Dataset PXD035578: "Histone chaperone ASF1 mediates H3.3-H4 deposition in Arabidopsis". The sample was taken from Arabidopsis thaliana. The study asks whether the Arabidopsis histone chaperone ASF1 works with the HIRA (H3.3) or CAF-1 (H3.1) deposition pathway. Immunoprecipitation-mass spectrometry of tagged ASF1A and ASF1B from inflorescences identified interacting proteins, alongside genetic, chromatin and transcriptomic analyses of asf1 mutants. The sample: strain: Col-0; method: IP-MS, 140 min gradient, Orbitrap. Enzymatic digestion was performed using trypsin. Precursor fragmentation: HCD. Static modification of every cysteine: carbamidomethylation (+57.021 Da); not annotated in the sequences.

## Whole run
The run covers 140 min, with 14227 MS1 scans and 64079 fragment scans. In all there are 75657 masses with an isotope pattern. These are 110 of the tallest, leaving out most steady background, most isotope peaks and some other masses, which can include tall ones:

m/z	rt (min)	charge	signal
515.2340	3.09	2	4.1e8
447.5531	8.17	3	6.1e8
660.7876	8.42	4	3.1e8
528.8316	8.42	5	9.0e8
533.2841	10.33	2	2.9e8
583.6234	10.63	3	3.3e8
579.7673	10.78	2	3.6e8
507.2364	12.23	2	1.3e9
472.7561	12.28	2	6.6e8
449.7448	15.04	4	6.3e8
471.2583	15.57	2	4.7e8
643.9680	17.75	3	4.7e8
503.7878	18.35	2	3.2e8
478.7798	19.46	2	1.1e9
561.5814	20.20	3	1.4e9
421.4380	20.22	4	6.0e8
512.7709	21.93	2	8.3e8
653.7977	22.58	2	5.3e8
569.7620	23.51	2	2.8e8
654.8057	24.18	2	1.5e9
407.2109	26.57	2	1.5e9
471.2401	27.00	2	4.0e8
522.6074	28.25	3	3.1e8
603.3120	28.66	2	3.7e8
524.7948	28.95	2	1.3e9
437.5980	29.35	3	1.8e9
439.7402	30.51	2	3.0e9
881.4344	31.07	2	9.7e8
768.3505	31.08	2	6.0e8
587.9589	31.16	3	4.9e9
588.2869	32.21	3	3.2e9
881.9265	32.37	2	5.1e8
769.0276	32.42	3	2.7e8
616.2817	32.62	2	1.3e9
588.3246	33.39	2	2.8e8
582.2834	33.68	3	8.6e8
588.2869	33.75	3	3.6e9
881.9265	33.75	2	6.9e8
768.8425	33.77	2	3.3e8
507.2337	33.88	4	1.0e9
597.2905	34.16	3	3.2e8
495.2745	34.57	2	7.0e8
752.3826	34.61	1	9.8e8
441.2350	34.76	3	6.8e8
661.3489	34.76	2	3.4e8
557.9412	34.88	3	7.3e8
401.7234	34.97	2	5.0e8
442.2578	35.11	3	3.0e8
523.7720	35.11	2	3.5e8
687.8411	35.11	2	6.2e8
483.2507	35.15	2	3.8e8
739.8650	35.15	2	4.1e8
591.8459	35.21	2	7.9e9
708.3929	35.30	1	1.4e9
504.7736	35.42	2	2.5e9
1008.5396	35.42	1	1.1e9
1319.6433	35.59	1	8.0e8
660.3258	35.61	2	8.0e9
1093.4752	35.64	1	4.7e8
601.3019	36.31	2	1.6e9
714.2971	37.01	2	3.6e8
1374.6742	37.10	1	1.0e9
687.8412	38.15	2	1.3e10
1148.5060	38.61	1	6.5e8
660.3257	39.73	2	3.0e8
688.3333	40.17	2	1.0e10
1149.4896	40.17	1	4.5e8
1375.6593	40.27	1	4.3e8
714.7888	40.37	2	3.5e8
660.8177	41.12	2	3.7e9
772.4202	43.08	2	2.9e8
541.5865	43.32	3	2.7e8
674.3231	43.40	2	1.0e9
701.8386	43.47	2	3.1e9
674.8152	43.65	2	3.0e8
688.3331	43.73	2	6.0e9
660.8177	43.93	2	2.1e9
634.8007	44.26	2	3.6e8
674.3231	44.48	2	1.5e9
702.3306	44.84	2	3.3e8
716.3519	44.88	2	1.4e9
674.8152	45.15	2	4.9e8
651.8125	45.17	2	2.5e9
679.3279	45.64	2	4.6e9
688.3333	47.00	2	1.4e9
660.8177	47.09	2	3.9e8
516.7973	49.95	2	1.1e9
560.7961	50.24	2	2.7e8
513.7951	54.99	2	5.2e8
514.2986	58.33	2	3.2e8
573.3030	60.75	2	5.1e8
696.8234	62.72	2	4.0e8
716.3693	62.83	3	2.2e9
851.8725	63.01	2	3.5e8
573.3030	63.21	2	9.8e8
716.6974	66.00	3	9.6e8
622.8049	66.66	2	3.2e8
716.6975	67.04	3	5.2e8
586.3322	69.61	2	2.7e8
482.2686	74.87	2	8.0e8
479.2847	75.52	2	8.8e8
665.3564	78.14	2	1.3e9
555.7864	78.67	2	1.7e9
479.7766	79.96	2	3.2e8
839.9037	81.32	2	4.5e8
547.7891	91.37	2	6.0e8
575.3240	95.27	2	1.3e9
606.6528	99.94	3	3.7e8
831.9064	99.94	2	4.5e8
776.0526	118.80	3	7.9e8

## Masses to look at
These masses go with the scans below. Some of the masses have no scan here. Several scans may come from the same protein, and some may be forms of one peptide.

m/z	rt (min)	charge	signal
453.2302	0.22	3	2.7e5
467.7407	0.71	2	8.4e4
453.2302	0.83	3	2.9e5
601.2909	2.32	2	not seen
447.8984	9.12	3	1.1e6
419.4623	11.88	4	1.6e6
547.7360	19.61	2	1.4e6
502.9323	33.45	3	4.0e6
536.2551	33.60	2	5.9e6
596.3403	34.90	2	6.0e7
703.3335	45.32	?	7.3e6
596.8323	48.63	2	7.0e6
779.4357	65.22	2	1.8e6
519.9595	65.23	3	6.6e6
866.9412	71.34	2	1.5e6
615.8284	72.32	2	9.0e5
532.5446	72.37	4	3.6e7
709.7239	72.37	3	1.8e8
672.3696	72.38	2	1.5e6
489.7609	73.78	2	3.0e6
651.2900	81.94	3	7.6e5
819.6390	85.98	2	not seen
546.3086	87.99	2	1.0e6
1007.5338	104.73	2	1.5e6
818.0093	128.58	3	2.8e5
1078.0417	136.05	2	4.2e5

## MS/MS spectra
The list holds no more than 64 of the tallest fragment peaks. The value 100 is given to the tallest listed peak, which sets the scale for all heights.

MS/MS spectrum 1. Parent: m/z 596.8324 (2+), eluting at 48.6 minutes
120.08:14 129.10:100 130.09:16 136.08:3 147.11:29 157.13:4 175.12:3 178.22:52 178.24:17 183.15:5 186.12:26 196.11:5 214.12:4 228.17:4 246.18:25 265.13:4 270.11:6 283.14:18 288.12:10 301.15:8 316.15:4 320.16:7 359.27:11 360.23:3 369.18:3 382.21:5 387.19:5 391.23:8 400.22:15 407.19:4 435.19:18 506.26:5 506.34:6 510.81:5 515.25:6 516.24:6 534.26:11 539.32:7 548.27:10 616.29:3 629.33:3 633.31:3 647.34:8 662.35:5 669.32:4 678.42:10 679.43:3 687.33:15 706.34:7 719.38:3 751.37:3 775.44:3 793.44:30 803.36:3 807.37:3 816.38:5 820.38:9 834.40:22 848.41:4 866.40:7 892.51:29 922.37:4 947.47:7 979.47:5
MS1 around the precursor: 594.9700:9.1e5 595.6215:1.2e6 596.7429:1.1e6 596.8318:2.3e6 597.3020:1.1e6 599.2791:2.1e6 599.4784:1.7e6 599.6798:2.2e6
Peptide candidates:
1. N[+0.9840]GKVDTAFIVK, secure, 99%
Protein: Biotin carboxylase, chloroplastic (CAC2, O04983)
Assignments:
120.08 14 imm(F)
129.10 100 y1-H2O
130.09 16 y1-NH3
136.08 3 unassigned
147.11 29 y1
157.13 4 unassigned
175.12 3 unassigned
178.22 52 unassigned
178.24 17 unassigned
183.15 5 unassigned
186.12 26 int. GK
196.11 5 unassigned
214.12 4 unassigned
228.17 4 y2-H2O
246.18 25 y2
265.13 4 unassigned
270.11 6 int. DTA-H2O
283.14 18 b3-H2O
288.12 10 int. DTA
301.15 8 b3
316.15 4 int. VDT
320.16 7 int. TAF
359.27 11 y3
360.23 3 unassigned
369.18 3 unassigned
382.21 5 b4-H2O
387.19 5 int. VDTA
391.23 8 unassigned
400.22 15 b4
407.19 4 unassigned
435.19 18 int. DTAF
506.26 5 unassigned
506.34 6 y4
510.81 5 y9++
515.25 6 b5
516.24 6 unassigned
534.26 11 unassigned
539.32 7 y10++
548.27 10 unassigned
616.29 3 b6
629.33 3 unassigned
633.31 3 unassigned
647.34 8 unassigned
662.35 5 unassigned
669.32 4 b7-H2O
678.42 10 y6
679.43 3 unassigned
687.33 15 b7
706.34 7 unassigned
719.38 3 unassigned
751.37 3 unassigned
775.44 3 y7-H2O
793.44 30 y7
803.36 3 unassigned
807.37 3 unassigned
816.38 5 b8-H2O
820.38 9 unassigned
834.40 22 b8
848.41 4 unassigned
866.40 7 unassigned
892.51 29 y8
922.37 4 unassigned
947.47 7 unassigned
979.47 5 unassigned

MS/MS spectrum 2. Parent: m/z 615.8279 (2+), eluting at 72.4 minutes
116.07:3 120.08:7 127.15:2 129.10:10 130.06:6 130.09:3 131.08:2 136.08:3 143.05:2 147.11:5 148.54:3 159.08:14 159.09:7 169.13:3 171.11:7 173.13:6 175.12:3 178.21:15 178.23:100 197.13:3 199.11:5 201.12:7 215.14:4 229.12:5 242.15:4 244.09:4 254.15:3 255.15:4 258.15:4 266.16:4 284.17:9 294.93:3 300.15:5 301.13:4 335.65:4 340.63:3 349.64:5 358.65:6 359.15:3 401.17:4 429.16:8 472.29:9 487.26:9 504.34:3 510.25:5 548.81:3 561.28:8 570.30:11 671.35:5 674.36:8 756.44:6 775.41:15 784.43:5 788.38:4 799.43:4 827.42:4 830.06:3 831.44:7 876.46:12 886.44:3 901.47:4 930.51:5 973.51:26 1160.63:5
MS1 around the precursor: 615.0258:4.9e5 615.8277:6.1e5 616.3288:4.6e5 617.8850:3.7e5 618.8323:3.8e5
Peptide candidates:
1. TGVPTTINYHK, secure, 99%
Protein: Biotin carboxylase, chloroplastic (CAC2, O04983)
Assignments:
116.07 3 unassigned
120.08 7 unassigned
127.15 2 unassigned
129.10 10 y1-H2O
130.06 6 unassigned
130.09 3 y1-NH3
131.08 2 a2
136.08 3 imm(Y)
143.05 2 unassigned
147.11 5 y1
148.54 3 unassigned
159.08 14 b2
159.09 7 unassigned
169.13 3 unassigned
171.11 7 unassigned
173.13 6 unassigned
175.12 3 unassigned
178.21 15 unassigned
178.23 100 unassigned
197.13 3 unassigned
199.11 5 unassigned
201.12 7 unassigned
215.14 4 unassigned
229.12 5 unassigned
242.15 4 unassigned
244.09 4 unassigned
254.15 3 int. GVP
255.15 4 unassigned
258.15 4 b3
266.16 4 y2-H2O
284.17 9 y2
294.93 3 unassigned
300.15 5 int. PTT
301.13 4 unassigned
335.65 4 unassigned
340.63 3 unassigned
349.64 5 unassigned
358.65 6 unassigned
359.15 3 unassigned
401.17 4 unassigned
429.16 8 unassigned
472.29 9 unassigned
487.26 9 y8++
504.34 3 unassigned
510.25 5 unassigned
548.81 3 unassigned
561.28 8 y4
570.30 11 unassigned
671.35 5 unassigned
674.36 8 y5
756.44 6 unassigned
775.41 15 y6
784.43 5 unassigned
788.38 4 unassigned
799.43 4 unassigned
827.42 4 unassigned
830.06 3 unassigned
831.44 7 unassigned
876.46 12 y7
886.44 3 unassigned
901.47 4 unassigned
930.51 5 unassigned
973.51 26 y8
1160.63 5 unassigned

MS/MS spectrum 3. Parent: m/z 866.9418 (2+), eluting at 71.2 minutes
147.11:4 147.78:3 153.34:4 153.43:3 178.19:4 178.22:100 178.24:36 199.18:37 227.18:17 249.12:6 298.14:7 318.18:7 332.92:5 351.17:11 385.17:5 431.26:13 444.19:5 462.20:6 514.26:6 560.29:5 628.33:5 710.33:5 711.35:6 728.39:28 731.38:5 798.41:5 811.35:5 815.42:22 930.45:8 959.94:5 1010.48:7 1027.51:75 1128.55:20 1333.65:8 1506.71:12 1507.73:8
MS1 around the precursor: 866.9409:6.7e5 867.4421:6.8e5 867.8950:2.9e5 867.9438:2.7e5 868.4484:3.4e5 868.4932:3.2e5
Peptide candidates:
1. IISSGFTPDSPAELGNK, secure, 99%
Protein: Heat shock protein 90-5, chloroplastic (HSP90-5, Q9SIF2)
Assignments:
147.11 4 y1
147.78 3 unassigned
153.34 4 unassigned
153.43 3 unassigned
178.19 4 unassigned
178.22 100 unassigned
178.24 36 unassigned
199.18 37 a2
227.18 17 b2
249.12 6 int. FT
298.14 7 int. PAE
318.18 7 y3
332.92 5 unassigned
351.17 11 unassigned
385.17 5 unassigned
431.26 13 y4
444.19 5 unassigned
462.20 6 unassigned
514.26 6 y10++
560.29 5 unassigned
628.33 5 unassigned
710.33 5 y14++
711.35 6 unassigned
728.39 28 y7
731.38 5 unassigned
798.41 5 unassigned
811.35 5 unassigned
815.42 22 y8
930.45 8 y9
959.94 5 unassigned
1010.48 7 y10-NH3
1027.51 75 y10
1128.55 20 y11
1333.65 8 unassigned
1506.71 12 y15
1507.73 8 unassigned

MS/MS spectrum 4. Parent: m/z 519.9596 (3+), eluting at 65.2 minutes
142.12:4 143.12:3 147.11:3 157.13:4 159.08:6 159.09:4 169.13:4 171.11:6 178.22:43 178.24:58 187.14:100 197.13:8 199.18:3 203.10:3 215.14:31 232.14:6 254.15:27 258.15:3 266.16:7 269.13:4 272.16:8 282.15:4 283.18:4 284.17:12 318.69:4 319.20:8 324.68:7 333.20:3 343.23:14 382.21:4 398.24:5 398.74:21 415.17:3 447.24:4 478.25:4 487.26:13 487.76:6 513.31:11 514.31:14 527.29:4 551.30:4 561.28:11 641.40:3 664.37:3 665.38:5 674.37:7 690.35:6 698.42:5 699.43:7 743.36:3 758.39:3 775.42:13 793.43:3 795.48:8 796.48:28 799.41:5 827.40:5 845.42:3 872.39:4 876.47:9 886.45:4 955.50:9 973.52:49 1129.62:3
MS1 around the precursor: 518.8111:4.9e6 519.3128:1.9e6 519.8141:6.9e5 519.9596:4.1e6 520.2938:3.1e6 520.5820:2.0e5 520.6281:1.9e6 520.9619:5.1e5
Against scan 2, the neutral mass is about 327.22 Da heavier. Shared peaks include scan 2's y1, y2, y4, y5, y6, y7, y8 and y8++.
Peptide candidates:
1. TIITGVPTTINYHK, secure, 99%
Protein: Biotin carboxylase, chloroplastic (CAC2, O04983)
Assignments:
142.12 4 unassigned
143.12 3 unassigned
147.11 3 y1
157.13 4 unassigned
159.08 6 int. TG
159.09 4 unassigned
169.13 4 unassigned
171.11 6 unassigned
178.22 43 unassigned
178.24 58 unassigned
187.14 100 a2
197.13 8 b2-H2O
199.18 3 unassigned
203.10 3 int. TT
215.14 31 b2
232.14 6 unassigned
254.15 27 int. GVP
258.15 3 int. TGV
266.16 7 y2-H2O
269.13 4 unassigned
272.16 8 int. ITG
282.15 4 unassigned
283.18 4 unassigned
284.17 12 y2
318.69 4 unassigned
319.20 8 unassigned
324.68 7 unassigned
333.20 3 unassigned
343.23 14 unassigned
382.21 4 unassigned
398.24 5 unassigned
398.74 21 unassigned
415.17 3 int. NYH
447.24 4 y3
478.25 4 y8-H2O++
487.26 13 y8++
487.76 6 unassigned
513.31 11 unassigned
514.31 14 unassigned
527.29 4 int. PTTIN
551.30 4 unassigned
561.28 11 y4
641.40 3 unassigned
664.37 3 unassigned
665.38 5 unassigned
674.37 7 y5
690.35 6 int. PTTINY
698.42 5 unassigned
699.43 7 unassigned
743.36 3 unassigned
758.39 3 y6-NH3
775.42 13 y6
793.43 3 unassigned
795.48 8 unassigned
796.48 28 unassigned
799.41 5 unassigned
827.40 5 unassigned
845.42 3 unassigned
872.39 4 unassigned
876.47 9 y7
886.45 4 unassigned
955.50 9 y8-H2O
973.52 49 y8
1129.62 3 y10

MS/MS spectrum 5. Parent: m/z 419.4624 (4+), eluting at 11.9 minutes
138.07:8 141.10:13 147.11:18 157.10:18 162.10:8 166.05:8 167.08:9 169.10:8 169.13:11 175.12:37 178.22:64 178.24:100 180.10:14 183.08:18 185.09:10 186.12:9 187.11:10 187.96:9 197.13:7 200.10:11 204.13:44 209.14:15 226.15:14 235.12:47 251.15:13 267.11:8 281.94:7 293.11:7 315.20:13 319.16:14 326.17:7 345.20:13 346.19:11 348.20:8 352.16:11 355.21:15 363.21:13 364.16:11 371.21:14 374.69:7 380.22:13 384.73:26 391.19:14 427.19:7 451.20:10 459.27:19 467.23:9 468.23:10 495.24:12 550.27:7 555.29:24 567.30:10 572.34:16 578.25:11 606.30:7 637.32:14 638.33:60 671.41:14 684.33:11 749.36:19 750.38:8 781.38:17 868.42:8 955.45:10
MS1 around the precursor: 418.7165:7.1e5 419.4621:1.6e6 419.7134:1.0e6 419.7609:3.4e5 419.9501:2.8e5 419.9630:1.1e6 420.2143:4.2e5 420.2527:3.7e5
Peptide candidates:
1. KPHLM[+15.9949]PSSPEHVDGK, secure, 99%
Protein: Protein THALLO (THAL, Q8L3P4)
Assignments:
138.07 8 unassigned
141.10 13 unassigned
147.11 18 y1
157.10 18 unassigned
162.10 8 unassigned
166.05 8 unassigned
167.08 9 unassigned
169.10 8 unassigned
169.13 11 unassigned
175.12 37 unassigned
178.22 64 unassigned
178.24 100 unassigned
180.10 14 unassigned
183.08 18 unassigned
185.09 10 unassigned
186.12 9 y2-H2O
187.11 10 y2-NH3
187.96 9 unassigned
197.13 7 unassigned
200.10 11 unassigned
204.13 44 y2
209.14 15 unassigned
226.15 14 b2
235.12 47 unassigned
251.15 13 unassigned
267.11 8 unassigned
281.94 7 unassigned
293.11 7 unassigned
315.20 13 unassigned
319.16 14 y3
326.17 7 unassigned
345.20 13 b3-H2O
346.19 11 b3-NH3
348.20 8 int. PHL
352.16 11 int. HVD
355.21 15 unassigned
363.21 13 b3
364.16 11 int. PEH
371.21 14 unassigned
374.69 7 unassigned
380.22 13 unassigned
384.73 26 unassigned
391.19 14 y7++
427.19 7 unassigned
451.20 10 unassigned
459.27 19 b4-NH3
467.23 9 unassigned
468.23 10 unassigned
495.24 12 int. PHLM[+15.9949]
550.27 7 unassigned
555.29 24 y5
567.30 10 unassigned
572.34 16 unassigned
578.25 11 int. PEHVD
606.30 7 b5-NH3
637.32 14 unassigned
638.33 60 unassigned
671.41 14 unassigned
684.33 11 y6
749.36 19 unassigned
750.38 8 unassigned
781.38 17 y7
868.42 8 y8
955.45 10 y9

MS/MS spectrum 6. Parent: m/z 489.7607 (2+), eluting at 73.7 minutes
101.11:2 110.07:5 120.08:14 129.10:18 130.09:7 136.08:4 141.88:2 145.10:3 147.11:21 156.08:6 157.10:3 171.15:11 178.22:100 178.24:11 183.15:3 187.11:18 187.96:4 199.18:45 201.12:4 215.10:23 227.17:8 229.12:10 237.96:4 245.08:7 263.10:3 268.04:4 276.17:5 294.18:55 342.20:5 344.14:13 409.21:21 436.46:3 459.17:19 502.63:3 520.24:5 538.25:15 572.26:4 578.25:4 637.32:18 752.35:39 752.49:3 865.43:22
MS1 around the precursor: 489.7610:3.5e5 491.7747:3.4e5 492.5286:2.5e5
Peptide candidates:
1. ILDVEDFK, secure, 99%
Protein: Biotin carboxylase, chloroplastic (CAC2, O04983)
Assignments:
101.11 2 imm(K)
110.07 5 unassigned
120.08 14 imm(F)
129.10 18 y1-H2O
130.09 7 y1-NH3
136.08 4 unassigned
141.88 2 unassigned
145.10 3 unassigned
147.11 21 y1
156.08 6 unassigned
157.10 3 unassigned
171.15 11 unassigned
178.22 100 unassigned
178.24 11 unassigned
183.15 3 unassigned
187.11 18 int. DV-CO
187.96 4 unassigned
199.18 45 a2
201.12 4 int. LD-CO
215.10 23 int. DV
227.17 8 b2
229.12 10 int. LD
237.96 4 unassigned
245.08 7 int. ED
263.10 3 int. DF
268.04 4 unassigned
276.17 5 y2-H2O
294.18 55 y2
342.20 5 b3
344.14 13 int. DVE
409.21 21 y3
436.46 3 unassigned
459.17 19 int. DVED
502.63 3 unassigned
520.24 5 y4-H2O
538.25 15 y4
572.26 4 unassigned
578.25 4 unassigned
637.32 18 y5
752.35 39 y6
752.49 3 unassigned
865.43 22 y7

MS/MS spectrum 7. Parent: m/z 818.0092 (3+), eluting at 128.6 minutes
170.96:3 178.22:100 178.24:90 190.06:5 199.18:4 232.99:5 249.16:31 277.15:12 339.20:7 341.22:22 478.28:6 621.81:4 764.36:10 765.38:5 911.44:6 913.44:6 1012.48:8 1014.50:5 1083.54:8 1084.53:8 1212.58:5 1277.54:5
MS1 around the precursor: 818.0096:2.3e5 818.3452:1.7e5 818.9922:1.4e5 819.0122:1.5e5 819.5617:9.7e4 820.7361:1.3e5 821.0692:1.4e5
Peptide candidates: unknown

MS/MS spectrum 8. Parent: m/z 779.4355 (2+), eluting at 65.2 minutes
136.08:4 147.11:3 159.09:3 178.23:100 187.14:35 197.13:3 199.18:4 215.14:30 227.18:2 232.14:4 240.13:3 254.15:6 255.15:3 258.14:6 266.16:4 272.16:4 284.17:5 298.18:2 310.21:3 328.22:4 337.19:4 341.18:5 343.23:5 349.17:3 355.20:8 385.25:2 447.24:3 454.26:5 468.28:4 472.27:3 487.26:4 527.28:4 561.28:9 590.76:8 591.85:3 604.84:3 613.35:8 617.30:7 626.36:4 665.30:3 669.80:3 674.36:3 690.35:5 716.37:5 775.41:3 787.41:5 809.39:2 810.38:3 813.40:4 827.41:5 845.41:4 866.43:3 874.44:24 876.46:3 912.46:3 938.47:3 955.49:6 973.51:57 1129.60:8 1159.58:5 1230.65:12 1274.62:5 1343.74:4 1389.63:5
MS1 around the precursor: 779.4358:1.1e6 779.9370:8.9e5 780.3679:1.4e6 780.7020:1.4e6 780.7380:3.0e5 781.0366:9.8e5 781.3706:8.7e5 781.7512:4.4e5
The same neutral mass as scan 4, in a different charge state and at about the same time. Shared peaks include scan 4's y3, y4, y5, y6, y7, y8, y8++ and y10.
Peptide candidates:
1. TIITGVPTTINYHK, secure, 99%
Protein: Biotin carboxylase, chloroplastic (CAC2, O04983)
Assignments:
136.08 4 imm(Y)
147.11 3 y1
159.09 3 unassigned
178.23 100 unassigned
187.14 35 a2
197.13 3 b2-H2O
199.18 4 unassigned
215.14 30 b2
227.18 2 unassigned
232.14 4 unassigned
240.13 3 int. TGV-H2O
254.15 6 int. GVP
255.15 3 unassigned
258.14 6 int. TGV
266.16 4 y2-H2O
272.16 4 int. ITG
284.17 5 y2
298.18 2 int. VPT
310.21 3 b3-H2O
328.22 4 b3
337.19 4 unassigned
341.18 5 unassigned
343.23 5 unassigned
349.17 3 unassigned
355.20 8 int. TGVP
385.25 2 int. IITG
447.24 3 y3
454.26 5 unassigned
468.28 4 b5-H2O
472.27 3 unassigned
487.26 4 y8++
527.28 4 int. PTTIN
561.28 9 y4
590.76 8 unassigned
591.85 3 unassigned
604.84 3 unassigned
613.35 8 unassigned
617.30 7 unassigned
626.36 4 unassigned
665.30 3 unassigned
669.80 3 unassigned
674.36 3 y5
690.35 5 int. PTTINY
716.37 5 unassigned
775.41 3 y6
787.41 5 unassigned
809.39 2 unassigned
810.38 3 unassigned
813.40 4 unassigned
827.41 5 unassigned
845.41 4 unassigned
866.43 3 unassigned
874.44 24 unassigned
876.46 3 y7
912.46 3 unassigned
938.47 3 unassigned
955.49 6 y8-H2O
973.51 57 y8
1129.60 8 y10
1159.58 5 unassigned
1230.65 12 y11
1274.62 5 unassigned
1343.74 4 y12
1389.63 5 unassigned

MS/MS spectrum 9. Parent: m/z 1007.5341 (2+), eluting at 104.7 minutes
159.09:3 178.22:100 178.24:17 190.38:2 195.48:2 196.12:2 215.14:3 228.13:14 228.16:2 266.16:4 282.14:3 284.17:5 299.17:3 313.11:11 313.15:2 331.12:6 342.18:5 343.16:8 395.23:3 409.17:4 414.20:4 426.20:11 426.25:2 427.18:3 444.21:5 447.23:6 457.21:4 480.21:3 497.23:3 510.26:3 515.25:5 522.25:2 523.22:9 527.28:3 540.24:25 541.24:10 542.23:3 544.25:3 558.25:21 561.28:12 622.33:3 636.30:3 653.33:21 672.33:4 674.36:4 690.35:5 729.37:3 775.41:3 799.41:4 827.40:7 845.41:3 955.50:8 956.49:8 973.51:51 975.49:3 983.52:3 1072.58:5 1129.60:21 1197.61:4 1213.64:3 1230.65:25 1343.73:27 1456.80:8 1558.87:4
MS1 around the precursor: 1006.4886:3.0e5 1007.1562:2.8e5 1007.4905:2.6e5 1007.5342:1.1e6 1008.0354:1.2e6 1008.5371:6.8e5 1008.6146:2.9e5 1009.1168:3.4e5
Against scan 4, the neutral mass is about 456.20 Da heavier. Shared peaks include that scan's y2, y3, y4, y5, y6, y8 and y10.
Peptide candidates:
1. [+43.0058]-ALNDTIITGVPTTINYHK, probable, 90%
Protein: Biotin carboxylase, chloroplastic (CAC2, O04983)
Assignments:
159.09 3 unassigned
178.22 100 unassigned
178.24 17 unassigned
190.38 2 unassigned
195.48 2 unassigned
196.12 2 unassigned
215.14 3 int. TI
228.13 14 b2
228.16 2 unassigned
266.16 4 y2-H2O
282.14 3 unassigned
284.17 5 y2
299.17 3 unassigned
313.11 11 int. NDT-H2O
313.15 2 unassigned
331.12 6 int. NDT
342.18 5 b3
343.16 8 int. LND
395.23 3 unassigned
409.17 4 unassigned
414.20 4 unassigned
426.20 11 unassigned
426.25 2 unassigned
427.18 3 unassigned
444.21 5 int. LNDT
447.23 6 y3
457.21 4 b4
480.21 3 unassigned
497.23 3 unassigned
510.26 3 unassigned
515.25 5 unassigned
522.25 2 unassigned
523.22 9 unassigned
527.28 3 int. PTTIN
540.24 25 b5-H2O
541.24 10 unassigned
542.23 3 unassigned
544.25 3 y4-NH3
558.25 21 b5
561.28 12 y4
622.33 3 unassigned
636.30 3 unassigned
653.33 21 b6-H2O
672.33 4 unassigned
674.36 4 y5
690.35 5 int. PTTINY
729.37 3 unassigned
775.41 3 y6
799.41 4 unassigned
827.40 7 unassigned
845.41 3 unassigned
955.50 8 y8-H2O
956.49 8 y8-NH3
973.51 51 y8
975.49 3 unassigned
983.52 3 unassigned
1072.58 5 y9
1129.60 21 y10
1197.61 4 unassigned
1213.64 3 unassigned
1230.65 25 y11
1343.73 27 y12
1456.80 8 y13
1558.87 4 unassigned

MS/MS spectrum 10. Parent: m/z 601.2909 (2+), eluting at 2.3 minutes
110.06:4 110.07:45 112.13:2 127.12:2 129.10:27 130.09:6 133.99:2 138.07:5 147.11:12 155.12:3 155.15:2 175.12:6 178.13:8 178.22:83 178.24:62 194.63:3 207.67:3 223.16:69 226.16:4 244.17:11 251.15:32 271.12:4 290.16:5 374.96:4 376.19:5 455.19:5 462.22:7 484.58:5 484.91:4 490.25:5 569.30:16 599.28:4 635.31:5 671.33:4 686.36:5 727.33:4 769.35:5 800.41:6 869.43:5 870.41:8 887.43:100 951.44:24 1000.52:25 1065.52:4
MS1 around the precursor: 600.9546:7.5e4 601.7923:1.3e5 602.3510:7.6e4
Peptide candidates:
1. HISNQM[+15.9949]VSNR, probable, 90%
Protein: Protein THALLO (THAL, Q8L3P4)
Assignments:
110.06 4 unassigned
110.07 45 imm(H)
112.13 2 unassigned
127.12 2 unassigned
129.10 27 unassigned
130.09 6 unassigned
133.99 2 unassigned
138.07 5 unassigned
147.11 12 unassigned
155.12 3 unassigned
155.15 2 unassigned
175.12 6 y1
178.13 8 unassigned
178.22 83 unassigned
178.24 62 unassigned
194.63 3 unassigned
207.67 3 unassigned
223.16 69 a2
226.16 4 unassigned
244.17 11 unassigned
251.15 32 b2
271.12 4 unassigned
290.16 5 unassigned
374.96 4 unassigned
376.19 5 y3
455.19 5 unassigned
462.22 7 unassigned
484.58 5 unassigned
484.91 4 unassigned
490.25 5 unassigned
569.30 16 p-CH4SO++
599.28 4 unassigned
635.31 5 unassigned
671.33 4 unassigned
686.36 5 y6-CH4SO
727.33 4 b6
769.35 5 unassigned
800.41 6 unassigned
869.43 5 unassigned
870.41 8 unassigned
887.43 100 y8-CH4SO
951.44 24 y8
1000.52 25 y9-CH4SO
1065.52 4 unassigned

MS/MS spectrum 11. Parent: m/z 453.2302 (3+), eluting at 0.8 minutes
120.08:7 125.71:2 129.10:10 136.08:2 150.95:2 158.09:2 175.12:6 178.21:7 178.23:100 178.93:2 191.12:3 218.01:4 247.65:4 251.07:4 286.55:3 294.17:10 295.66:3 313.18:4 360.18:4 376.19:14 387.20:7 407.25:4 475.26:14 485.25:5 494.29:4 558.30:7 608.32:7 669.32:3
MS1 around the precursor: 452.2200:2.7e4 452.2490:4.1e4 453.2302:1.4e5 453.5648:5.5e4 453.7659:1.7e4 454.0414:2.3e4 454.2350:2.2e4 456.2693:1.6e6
Compared with scan 10, this peptide measures about 156.10 Da heavier. The peaks in common include that scan's y1 and y3. Shifted by that mass: scan 10's b2 to 407.25 (b3 here).
Peptide candidates:
1. RHISNQM[+15.9949]VSNR, secure, 99%
Protein: Protein THALLO (THAL, Q8L3P4)
Assignments:
120.08 7 unassigned
125.71 2 unassigned
129.10 10 unassigned
136.08 2 unassigned
150.95 2 unassigned
158.09 2 y1-NH3
175.12 6 y1
178.21 7 unassigned
178.23 100 unassigned
178.93 2 unassigned
191.12 3 unassigned
218.01 4 unassigned
247.65 4 b4++
251.07 4 unassigned
286.55 3 unassigned
294.17 10 b2
295.66 3 b5-H2O++
313.18 4 unassigned
360.18 4 b6-NH3++
376.19 14 y3
387.20 7 unassigned
407.25 4 b3
475.26 14 y4
485.25 5 unassigned
494.29 4 unassigned
558.30 7 y5-CH4SO
608.32 7 b5
669.32 3 unassigned

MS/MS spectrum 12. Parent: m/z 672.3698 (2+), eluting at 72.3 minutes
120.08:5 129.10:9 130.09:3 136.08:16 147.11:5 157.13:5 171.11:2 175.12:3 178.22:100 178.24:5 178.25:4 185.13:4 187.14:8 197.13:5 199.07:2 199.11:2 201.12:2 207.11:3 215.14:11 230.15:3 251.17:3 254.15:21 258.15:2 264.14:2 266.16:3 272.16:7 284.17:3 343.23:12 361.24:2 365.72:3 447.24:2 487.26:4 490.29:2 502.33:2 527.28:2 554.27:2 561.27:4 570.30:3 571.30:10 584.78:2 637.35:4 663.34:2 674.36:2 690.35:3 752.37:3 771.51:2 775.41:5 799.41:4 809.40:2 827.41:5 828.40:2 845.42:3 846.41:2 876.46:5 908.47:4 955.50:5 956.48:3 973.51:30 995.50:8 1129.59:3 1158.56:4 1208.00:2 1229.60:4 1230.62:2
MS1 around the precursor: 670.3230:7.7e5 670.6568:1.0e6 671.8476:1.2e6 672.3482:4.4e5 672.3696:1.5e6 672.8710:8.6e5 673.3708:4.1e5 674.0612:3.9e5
Relative to scan 2, the neutral mass is about 113.08 Da heavier. Recurring here: scan 2's y1, y2, y4, y5, y6, y7, y8 and y8++. Shifted by that mass: scan 2's b2 to 272.16 (b3 here).
Peptide candidates:
1. ITGVPTTINYHK, secure, 99%
Protein: Biotin carboxylase, chloroplastic (CAC2, O04983)
Assignments:
120.08 5 unassigned
129.10 9 y1-H2O
130.09 3 y1-NH3
136.08 16 imm(Y)
147.11 5 y1
157.13 5 unassigned
171.11 2 unassigned
175.12 3 unassigned
178.22 100 unassigned
178.24 5 unassigned
178.25 4 unassigned
185.13 4 unassigned
187.14 8 a2
197.13 5 b2-H2O
199.07 2 unassigned
199.11 2 unassigned
201.12 2 unassigned
207.11 3 unassigned
215.14 11 b2
230.15 3 unassigned
251.17 3 unassigned
254.15 21 b3-H2O
258.15 2 unassigned
264.14 2 unassigned
266.16 3 y2-H2O
272.16 7 b3
284.17 3 y2
343.23 12 unassigned
361.24 2 unassigned
365.72 3 unassigned
447.24 2 y3
487.26 4 y8++
490.29 2 unassigned
502.33 2 unassigned
527.28 2 int. PTTIN
554.27 2 unassigned
561.27 4 y4
570.30 3 unassigned
571.30 10 unassigned
584.78 2 unassigned
637.35 4 unassigned
663.34 2 unassigned
674.36 2 y5
690.35 3 int. PTTINY
752.37 3 unassigned
771.51 2 unassigned
775.41 5 y6
799.41 4 unassigned
809.40 2 unassigned
827.41 5 unassigned
828.40 2 unassigned
845.42 3 unassigned
846.41 2 unassigned
876.46 5 y7
908.47 4 unassigned
955.50 5 y8-H2O
956.48 3 y8-NH3
973.51 30 y8
995.50 8 unassigned
1129.59 3 y10
1158.56 4 unassigned
1208.00 2 unassigned
1229.60 4 unassigned
1230.62 2 unassigned

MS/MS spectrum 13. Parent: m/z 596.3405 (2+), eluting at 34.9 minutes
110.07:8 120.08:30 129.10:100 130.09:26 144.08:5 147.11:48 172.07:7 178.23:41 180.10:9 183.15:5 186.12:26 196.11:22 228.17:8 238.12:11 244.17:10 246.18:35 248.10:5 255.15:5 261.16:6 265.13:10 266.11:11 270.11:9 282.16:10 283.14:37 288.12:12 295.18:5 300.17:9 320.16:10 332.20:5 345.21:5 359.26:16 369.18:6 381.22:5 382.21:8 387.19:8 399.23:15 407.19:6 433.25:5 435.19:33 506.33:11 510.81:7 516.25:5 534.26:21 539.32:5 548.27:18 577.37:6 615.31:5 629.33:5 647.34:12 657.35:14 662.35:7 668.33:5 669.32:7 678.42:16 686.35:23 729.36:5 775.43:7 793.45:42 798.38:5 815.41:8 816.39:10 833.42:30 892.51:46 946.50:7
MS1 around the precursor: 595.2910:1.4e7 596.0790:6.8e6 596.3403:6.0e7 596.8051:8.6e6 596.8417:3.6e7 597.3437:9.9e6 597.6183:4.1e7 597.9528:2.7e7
Compared with scan 1, the neutral mass is about 0.98 Da lighter. Shared peaks include that scan's y2, y3, y4, y6, y7, y8, y9++ and y10++. Moved by the same mass: scan 1's b3 to 300.17, b4 to 399.23, b6 to 615.31, b7 to 686.35, b8 to 833.42.
Peptide candidates:
1. NGKVDTAFIVK, secure, 99%
Protein: Biotin carboxylase, chloroplastic (CAC2, O04983)
Assignments:
110.07 8 unassigned
120.08 30 imm(F)
129.10 100 y1-H2O
130.09 26 y1-NH3
144.08 5 a2
147.11 48 y1
172.07 7 b2
178.23 41 unassigned
180.10 9 unassigned
183.15 5 unassigned
186.12 26 int. GK
196.11 22 unassigned
228.17 8 y2-H2O
238.12 11 unassigned
244.17 10 unassigned
246.18 35 y2
248.10 5 unassigned
255.15 5 unassigned
261.16 6 int. FI
265.13 10 unassigned
266.11 11 unassigned
270.11 9 int. DTA-H2O
282.16 10 b3-H2O
283.14 37 b3-NH3
288.12 12 int. DTA
295.18 5 unassigned
300.17 9 b3
320.16 10 int. TAF
332.20 5 int. AFI
345.21 5 unassigned
359.26 16 y3
369.18 6 unassigned
381.22 5 b4-H2O
382.21 8 b4-NH3
387.19 8 int. VDTA
399.23 15 b4
407.19 6 unassigned
433.25 5 int. TAFI
435.19 33 int. DTAF
506.33 11 y4
510.81 7 y9++
516.25 5 unassigned
534.26 21 unassigned
539.32 5 y10++
548.27 18 unassigned
577.37 6 y5
615.31 5 b6
629.33 5 unassigned
647.34 12 unassigned
657.35 14 unassigned
662.35 7 unassigned
668.33 5 b7-H2O
669.32 7 b7-NH3
678.42 16 y6
686.35 23 b7
729.36 5 unassigned
775.43 7 y7-H2O
793.45 42 y7
798.38 5 unassigned
815.41 8 b8-H2O
816.39 10 b8-NH3
833.42 30 b8
892.51 46 y8
946.50 7 b9

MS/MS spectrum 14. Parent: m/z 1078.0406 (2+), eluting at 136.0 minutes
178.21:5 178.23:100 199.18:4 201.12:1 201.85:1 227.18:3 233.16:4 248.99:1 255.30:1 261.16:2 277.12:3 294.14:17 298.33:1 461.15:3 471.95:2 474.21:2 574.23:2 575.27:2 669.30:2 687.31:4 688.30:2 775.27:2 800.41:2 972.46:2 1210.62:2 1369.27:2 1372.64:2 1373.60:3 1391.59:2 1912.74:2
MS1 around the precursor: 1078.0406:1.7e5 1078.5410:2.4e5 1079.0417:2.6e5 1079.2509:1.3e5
Peptide candidates: unassigned

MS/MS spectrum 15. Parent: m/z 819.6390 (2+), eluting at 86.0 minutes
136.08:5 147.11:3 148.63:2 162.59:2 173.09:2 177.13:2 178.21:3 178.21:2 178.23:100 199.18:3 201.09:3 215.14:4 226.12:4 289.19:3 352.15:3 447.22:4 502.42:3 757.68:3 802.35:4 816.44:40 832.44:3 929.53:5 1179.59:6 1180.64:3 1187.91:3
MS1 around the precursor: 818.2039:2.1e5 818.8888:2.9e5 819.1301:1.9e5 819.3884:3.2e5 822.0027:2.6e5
Peptide candidates: unknown

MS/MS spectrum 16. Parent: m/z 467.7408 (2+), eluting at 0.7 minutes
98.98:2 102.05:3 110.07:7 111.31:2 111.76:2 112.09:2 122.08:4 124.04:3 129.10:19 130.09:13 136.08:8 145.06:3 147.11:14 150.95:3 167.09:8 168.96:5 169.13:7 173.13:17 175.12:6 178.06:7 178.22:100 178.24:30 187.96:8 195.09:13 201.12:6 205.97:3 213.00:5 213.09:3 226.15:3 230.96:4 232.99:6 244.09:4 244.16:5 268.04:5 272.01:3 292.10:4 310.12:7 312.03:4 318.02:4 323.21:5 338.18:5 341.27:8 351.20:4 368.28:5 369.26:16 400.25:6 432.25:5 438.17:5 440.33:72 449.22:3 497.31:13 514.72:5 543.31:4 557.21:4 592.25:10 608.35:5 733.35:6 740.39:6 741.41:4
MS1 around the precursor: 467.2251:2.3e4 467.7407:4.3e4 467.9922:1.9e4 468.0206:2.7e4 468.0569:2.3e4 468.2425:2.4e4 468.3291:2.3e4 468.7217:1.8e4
Peptide candidates:
1. GHDQPGPVK, secure, 99%
Protein: UBP1-associated proteins 1A (UBA1A, Q9SHZ6)
Assignments:
98.98 2 unassigned
102.05 3 unassigned
110.07 7 imm(H)
111.31 2 unassigned
111.76 2 unassigned
112.09 2 unassigned
122.08 4 unassigned
124.04 3 unassigned
129.10 19 y1-H2O
130.09 13 y1-NH3
136.08 8 unassigned
145.06 3 unassigned
147.11 14 y1
150.95 3 unassigned
167.09 8 a2
168.96 5 unassigned
169.13 7 unassigned
173.13 17 unassigned
175.12 6 unassigned
178.06 7 unassigned
178.22 100 unassigned
178.24 30 unassigned
187.96 8 unassigned
195.09 13 b2
201.12 6 unassigned
205.97 3 unassigned
213.00 5 unassigned
213.09 3 unassigned
226.15 3 unassigned
230.96 4 unassigned
232.99 6 unassigned
244.09 4 unassigned
244.16 5 unassigned
268.04 5 unassigned
272.01 3 unassigned
292.10 4 b3-H2O
310.12 7 b3
312.03 4 unassigned
318.02 4 unassigned
323.21 5 unassigned
338.18 5 unassigned
341.27 8 unassigned
351.20 4 int. PGPV
368.28 5 unassigned
369.26 16 unassigned
400.25 6 y4
432.25 5 unassigned
438.17 5 b4
440.33 72 unassigned
449.22 3 unassigned
497.31 13 y5
514.72 5 unassigned
543.31 4 unassigned
557.21 4 unassigned
592.25 10 b6
608.35 5 y6-NH3
733.35 6 unassigned
740.39 6 y7
741.41 4 unassigned

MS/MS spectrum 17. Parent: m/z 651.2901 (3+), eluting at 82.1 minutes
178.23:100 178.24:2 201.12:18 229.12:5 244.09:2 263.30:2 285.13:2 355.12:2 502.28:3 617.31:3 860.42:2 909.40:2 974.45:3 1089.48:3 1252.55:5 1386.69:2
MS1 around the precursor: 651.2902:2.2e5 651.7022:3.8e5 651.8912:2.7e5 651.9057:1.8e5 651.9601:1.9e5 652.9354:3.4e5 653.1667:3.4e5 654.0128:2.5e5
Peptide candidates:
1. DIVEDQYDDEIDAFHK, probable, 90%
Protein: Protein THALLO (THAL, Q8L3P4)
Assignments:
178.23 100 unassigned
178.24 2 unassigned
201.12 18 a2
229.12 5 b2
244.09 2 unassigned
263.30 2 unassigned
285.13 2 unassigned
355.12 2 unassigned
502.28 3 y4
617.31 3 y5
860.42 2 unassigned
909.40 2 unassigned
974.45 3 y8
1089.48 3 y9
1252.55 5 y10
1386.69 2 unassigned

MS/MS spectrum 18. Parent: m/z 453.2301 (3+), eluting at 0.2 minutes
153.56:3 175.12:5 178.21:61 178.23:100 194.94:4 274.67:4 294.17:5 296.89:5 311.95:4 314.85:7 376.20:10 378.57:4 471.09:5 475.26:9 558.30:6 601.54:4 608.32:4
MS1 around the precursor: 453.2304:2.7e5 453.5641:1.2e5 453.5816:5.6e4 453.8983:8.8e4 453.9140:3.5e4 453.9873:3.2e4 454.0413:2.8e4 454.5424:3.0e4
Same precursor as scan 11. Recurring here: scan 11's b2, b5, y1, y3 and y4.
Peptide candidates:
1. RHISNQM[+15.9949]VSNR, probable, 90%
Protein: Protein THALLO (THAL, Q8L3P4)
Assignments:
153.56 3 unassigned
175.12 5 y1
178.21 61 unassigned
178.23 100 unassigned
194.94 4 unassigned
274.67 4 unassigned
294.17 5 b2
296.89 5 unassigned
311.95 4 unassigned
314.85 7 unassigned
376.20 10 y3
378.57 4 unassigned
471.09 5 unassigned
475.26 9 y4
558.30 6 y5-CH4SO
601.54 4 unassigned
608.32 4 b5

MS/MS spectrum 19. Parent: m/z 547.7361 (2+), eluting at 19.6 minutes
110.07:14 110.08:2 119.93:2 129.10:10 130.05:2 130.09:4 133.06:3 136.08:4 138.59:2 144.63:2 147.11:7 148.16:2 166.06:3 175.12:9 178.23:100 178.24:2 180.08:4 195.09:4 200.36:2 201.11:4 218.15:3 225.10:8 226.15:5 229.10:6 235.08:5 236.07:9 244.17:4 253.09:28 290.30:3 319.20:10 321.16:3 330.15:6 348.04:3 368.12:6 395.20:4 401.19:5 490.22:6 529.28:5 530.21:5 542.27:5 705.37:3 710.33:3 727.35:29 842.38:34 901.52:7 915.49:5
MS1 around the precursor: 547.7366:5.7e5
Peptide candidates:
1. DHDGQFGYR, secure, 99%
Protein: Floral homeotic protein PISTILLATA (PI, P48007)
Assignments:
110.07 14 imm(H)
110.08 2 unassigned
119.93 2 unassigned
129.10 10 unassigned
130.05 2 unassigned
130.09 4 unassigned
133.06 3 unassigned
136.08 4 imm(Y)
138.59 2 unassigned
144.63 2 unassigned
147.11 7 unassigned
148.16 2 unassigned
166.06 3 unassigned
175.12 9 y1
178.23 100 unassigned
178.24 2 unassigned
180.08 4 unassigned
195.09 4 unassigned
200.36 2 unassigned
201.11 4 unassigned
218.15 3 unassigned
225.10 8 a2
226.15 5 unassigned
229.10 6 unassigned
235.08 5 b2-H2O
236.07 9 unassigned
244.17 4 unassigned
253.09 28 b2
290.30 3 unassigned
319.20 10 unassigned
321.16 3 y2-NH3
330.15 6 unassigned
348.04 3 unassigned
368.12 6 b3
395.20 4 y3
401.19 5 unassigned
490.22 6 y8++
529.28 5 unassigned
530.21 5 unassigned
542.27 5 y4
705.37 3 unassigned
710.33 3 y6-NH3
727.35 29 y6
842.38 34 y7
901.52 7 unassigned
915.49 5 unassigned

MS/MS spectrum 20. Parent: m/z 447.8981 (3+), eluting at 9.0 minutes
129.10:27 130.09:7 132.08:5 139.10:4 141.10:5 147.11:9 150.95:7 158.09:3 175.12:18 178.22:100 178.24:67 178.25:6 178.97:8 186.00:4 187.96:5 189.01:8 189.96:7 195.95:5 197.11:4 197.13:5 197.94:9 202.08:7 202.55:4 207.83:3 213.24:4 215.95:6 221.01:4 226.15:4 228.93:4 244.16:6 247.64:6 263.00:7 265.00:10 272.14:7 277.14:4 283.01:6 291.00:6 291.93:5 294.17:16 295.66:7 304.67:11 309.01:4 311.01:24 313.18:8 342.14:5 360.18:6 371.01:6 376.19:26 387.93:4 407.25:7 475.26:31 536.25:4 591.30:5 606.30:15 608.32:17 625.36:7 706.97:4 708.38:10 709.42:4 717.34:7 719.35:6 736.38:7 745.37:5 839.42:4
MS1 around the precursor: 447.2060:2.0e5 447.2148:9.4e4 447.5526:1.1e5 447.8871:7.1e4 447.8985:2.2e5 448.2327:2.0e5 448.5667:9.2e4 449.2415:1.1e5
Against scan 18, this peptide measures about 16.00 Da lighter. Recurring here: scan 18's b2, b5, y1, y3 and y4.
Peptide candidates:
1. RHISNQMVSNR, secure, 99%
Protein: Protein THALLO (THAL, Q8L3P4)
Assignments:
129.10 27 unassigned
130.09 7 unassigned
132.08 5 unassigned
139.10 4 unassigned
141.10 5 unassigned
147.11 9 unassigned
150.95 7 unassigned
158.09 3 y1-NH3
175.12 18 y1
178.22 100 unassigned
178.24 67 unassigned
178.25 6 unassigned
178.97 8 unassigned
186.00 4 unassigned
187.96 5 unassigned
189.01 8 unassigned
189.96 7 unassigned
195.95 5 unassigned
197.11 4 unassigned
197.13 5 unassigned
197.94 9 unassigned
202.08 7 unassigned
202.55 4 unassigned
207.83 3 unassigned
213.24 4 unassigned
215.95 6 unassigned
221.01 4 unassigned
226.15 4 unassigned
228.93 4 unassigned
244.16 6 unassigned
247.64 6 b4++
263.00 7 unassigned
265.00 10 unassigned
272.14 7 y2-NH3
277.14 4 b2-NH3
283.01 6 unassigned
291.00 6 unassigned
291.93 5 unassigned
294.17 16 b2
295.66 7 b5-H2O++
304.67 11 b5++
309.01 4 unassigned
311.01 24 unassigned
313.18 8 unassigned
342.14 5 unassigned
360.18 6 b6-NH3++
371.01 6 unassigned
376.19 26 y3
387.93 4 unassigned
407.25 7 b3
475.26 31 y4
536.25 4 unassigned
591.30 5 b5-NH3
606.30 15 y5
608.32 17 b5
625.36 7 unassigned
706.97 4 unassigned
708.38 10 a6
709.42 4 unassigned
717.34 7 y6-NH3
719.35 6 b6-NH3
736.38 7 b6
745.37 5 unassigned
839.42 4 unassigned

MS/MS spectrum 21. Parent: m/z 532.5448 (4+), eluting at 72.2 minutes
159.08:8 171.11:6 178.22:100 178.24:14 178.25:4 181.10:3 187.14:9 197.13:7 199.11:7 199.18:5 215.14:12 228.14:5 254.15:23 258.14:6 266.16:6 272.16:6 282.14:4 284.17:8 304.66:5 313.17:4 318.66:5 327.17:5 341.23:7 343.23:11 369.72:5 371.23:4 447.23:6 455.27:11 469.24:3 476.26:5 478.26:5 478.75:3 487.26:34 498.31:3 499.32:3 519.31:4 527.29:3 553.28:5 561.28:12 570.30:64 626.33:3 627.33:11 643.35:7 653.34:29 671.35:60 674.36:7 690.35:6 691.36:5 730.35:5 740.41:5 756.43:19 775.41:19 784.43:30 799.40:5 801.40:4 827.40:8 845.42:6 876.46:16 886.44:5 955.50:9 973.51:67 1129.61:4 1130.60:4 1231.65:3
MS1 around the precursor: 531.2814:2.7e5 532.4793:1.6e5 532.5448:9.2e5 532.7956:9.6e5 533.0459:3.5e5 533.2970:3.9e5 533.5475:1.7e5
Against scan 4, this peptide measures about 569.29 Da heavier. Recurring here: that scan's y2, y3, y4, y5, y6, y7, y8 and y8++. Shifted by that mass: scan 4's b2 to 784.43 (b7 here).
Peptide candidates:
1. RALNDTIITGVPTTINYHK, secure, 99%
Protein: Biotin carboxylase, chloroplastic (CAC2, O04983)
Assignments:
159.08 8 int. TG
171.11 6 int. PT-CO
178.22 100 unassigned
178.24 14 unassigned
178.25 4 unassigned
181.10 3 int. PT-H2O
187.14 9 int. TI-CO
197.13 7 int. VP
199.11 7 int. PT
199.18 5 unassigned
215.14 12 int. TI
228.14 5 b2
254.15 23 int. GVP
258.14 6 int. TGV
266.16 6 y2-H2O
272.16 6 int. ITG
282.14 4 unassigned
284.17 8 y2
304.66 5 unassigned
313.17 4 unassigned
318.66 5 unassigned
327.17 5 b6-H2O++
341.23 7 b3
343.23 11 unassigned
369.72 5 unassigned
371.23 4 int. ITGV
447.23 6 y3
455.27 11 b4
469.24 3 unassigned
476.26 5 unassigned
478.26 5 unassigned
478.75 3 y8-NH3++
487.26 34 y8++
498.31 3 unassigned
499.32 3 unassigned
519.31 4 unassigned
527.29 3 int. PTTIN
553.28 5 b5-NH3
561.28 12 y4
570.30 64 b5
626.33 3 unassigned
627.33 11 unassigned
643.35 7 a6
653.34 29 b6-H2O
671.35 60 b6
674.36 7 y5
690.35 6 int. PTTINY
691.36 5 unassigned
730.35 5 unassigned
740.41 5 unassigned
756.43 19 a7
775.41 19 y6
784.43 30 b7
799.40 5 unassigned
801.40 4 unassigned
827.40 8 unassigned
845.42 6 unassigned
876.46 16 y7
886.44 5 unassigned
955.50 9 y8-H2O
973.51 67 y8
1129.61 4 unassigned
1130.60 4 unassigned
1231.65 3 unassigned

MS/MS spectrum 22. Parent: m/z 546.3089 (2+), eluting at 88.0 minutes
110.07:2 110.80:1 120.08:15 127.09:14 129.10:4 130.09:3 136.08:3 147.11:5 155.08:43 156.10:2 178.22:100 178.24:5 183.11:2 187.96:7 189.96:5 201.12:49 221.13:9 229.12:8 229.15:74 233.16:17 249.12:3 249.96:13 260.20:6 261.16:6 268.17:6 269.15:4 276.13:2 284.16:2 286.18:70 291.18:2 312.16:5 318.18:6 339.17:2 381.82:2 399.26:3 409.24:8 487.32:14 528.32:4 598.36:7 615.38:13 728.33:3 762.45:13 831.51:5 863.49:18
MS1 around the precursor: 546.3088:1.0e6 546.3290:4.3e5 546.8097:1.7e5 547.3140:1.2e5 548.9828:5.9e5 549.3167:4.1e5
Peptide candidates:
1. DLTFQGGLLK, secure, 99%
Protein: Transcription factor MYC3 (MYC3, Q9FIP9)
Assignments:
110.07 2 unassigned
110.80 1 unassigned
120.08 15 imm(F)
127.09 14 unassigned
129.10 4 y1-H2O
130.09 3 y1-NH3
136.08 3 unassigned
147.11 5 y1
155.08 43 unassigned
156.10 2 unassigned
178.22 100 unassigned
178.24 5 unassigned
183.11 2 unassigned
187.96 7 unassigned
189.96 5 unassigned
201.12 49 a2
221.13 9 unassigned
229.12 8 b2
229.15 74 unassigned
233.16 17 unassigned
249.12 3 unassigned
249.96 13 unassigned
260.20 6 y2
261.16 6 unassigned
268.17 6 unassigned
269.15 4 unassigned
276.13 2 unassigned
284.16 2 unassigned
286.18 70 unassigned
291.18 2 unassigned
312.16 5 b3-H2O
318.18 6 unassigned
339.17 2 unassigned
381.82 2 unassigned
399.26 3 unassigned
409.24 8 unassigned
487.32 14 y5
528.32 4 unassigned
598.36 7 y6-NH3
615.38 13 y6
728.33 3 unassigned
762.45 13 y7
831.51 5 unassigned
863.49 18 y8

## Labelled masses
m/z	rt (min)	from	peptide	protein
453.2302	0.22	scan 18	RHISNQM[+15.9949]VSNR	THAL
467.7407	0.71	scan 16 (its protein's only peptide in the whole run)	GHDQPGPVK	UBA1A (rests on one peptide)
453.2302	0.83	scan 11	RHISNQM[+15.9949]VSNR	THAL
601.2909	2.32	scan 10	HISNQM[+15.9949]VSNR	THAL
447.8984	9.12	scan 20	RHISNQMVSNR	THAL
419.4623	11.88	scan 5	KPHLM[+15.9949]PSSPEHVDGK	THAL
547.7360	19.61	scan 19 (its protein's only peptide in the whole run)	DHDGQFGYR	PI (rests on one peptide)
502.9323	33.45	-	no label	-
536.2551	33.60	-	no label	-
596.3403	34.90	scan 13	NGKVDTAFIVK	CAC2
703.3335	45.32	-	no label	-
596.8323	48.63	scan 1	N[+0.9840]GKVDTAFIVK	CAC2
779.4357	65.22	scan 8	TIITGVPTTINYHK	CAC2
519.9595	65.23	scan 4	TIITGVPTTINYHK	CAC2
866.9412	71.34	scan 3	IISSGFTPDSPAELGNK	HSP90-5
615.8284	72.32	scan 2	TGVPTTINYHK	CAC2
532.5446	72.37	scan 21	RALNDTIITGVPTTINYHK	CAC2
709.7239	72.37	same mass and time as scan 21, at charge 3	RALNDTIITGVPTTINYHK	CAC2
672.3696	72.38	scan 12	ITGVPTTINYHK	CAC2
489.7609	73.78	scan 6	ILDVEDFK	CAC2
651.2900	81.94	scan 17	DIVEDQYDDEIDAFHK	THAL
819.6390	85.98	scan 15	no label	-
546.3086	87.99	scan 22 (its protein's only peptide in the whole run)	DLTFQGGLLK	MYC3 (rests on one peptide)
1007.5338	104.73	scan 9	[+43.0058]-ALNDTIITGVPTTINYHK	CAC2
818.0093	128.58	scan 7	no label	-
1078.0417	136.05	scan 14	no label	-

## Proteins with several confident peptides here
- Scans 1, 2, 4, 6, 8, 9, 12, 13 and 21: 7 peptides of Biotin carboxylase, chloroplastic (CAC2, O04983). These scans cover residues 477-495 and 497-515 of its 537 residues.
- Scans 5, 10, 11, 17, 18 and 20: 4 peptides of Protein THALLO (THAL, Q8L3P4). These scans cover residues 20-35 and 570-595 of its 654 residues.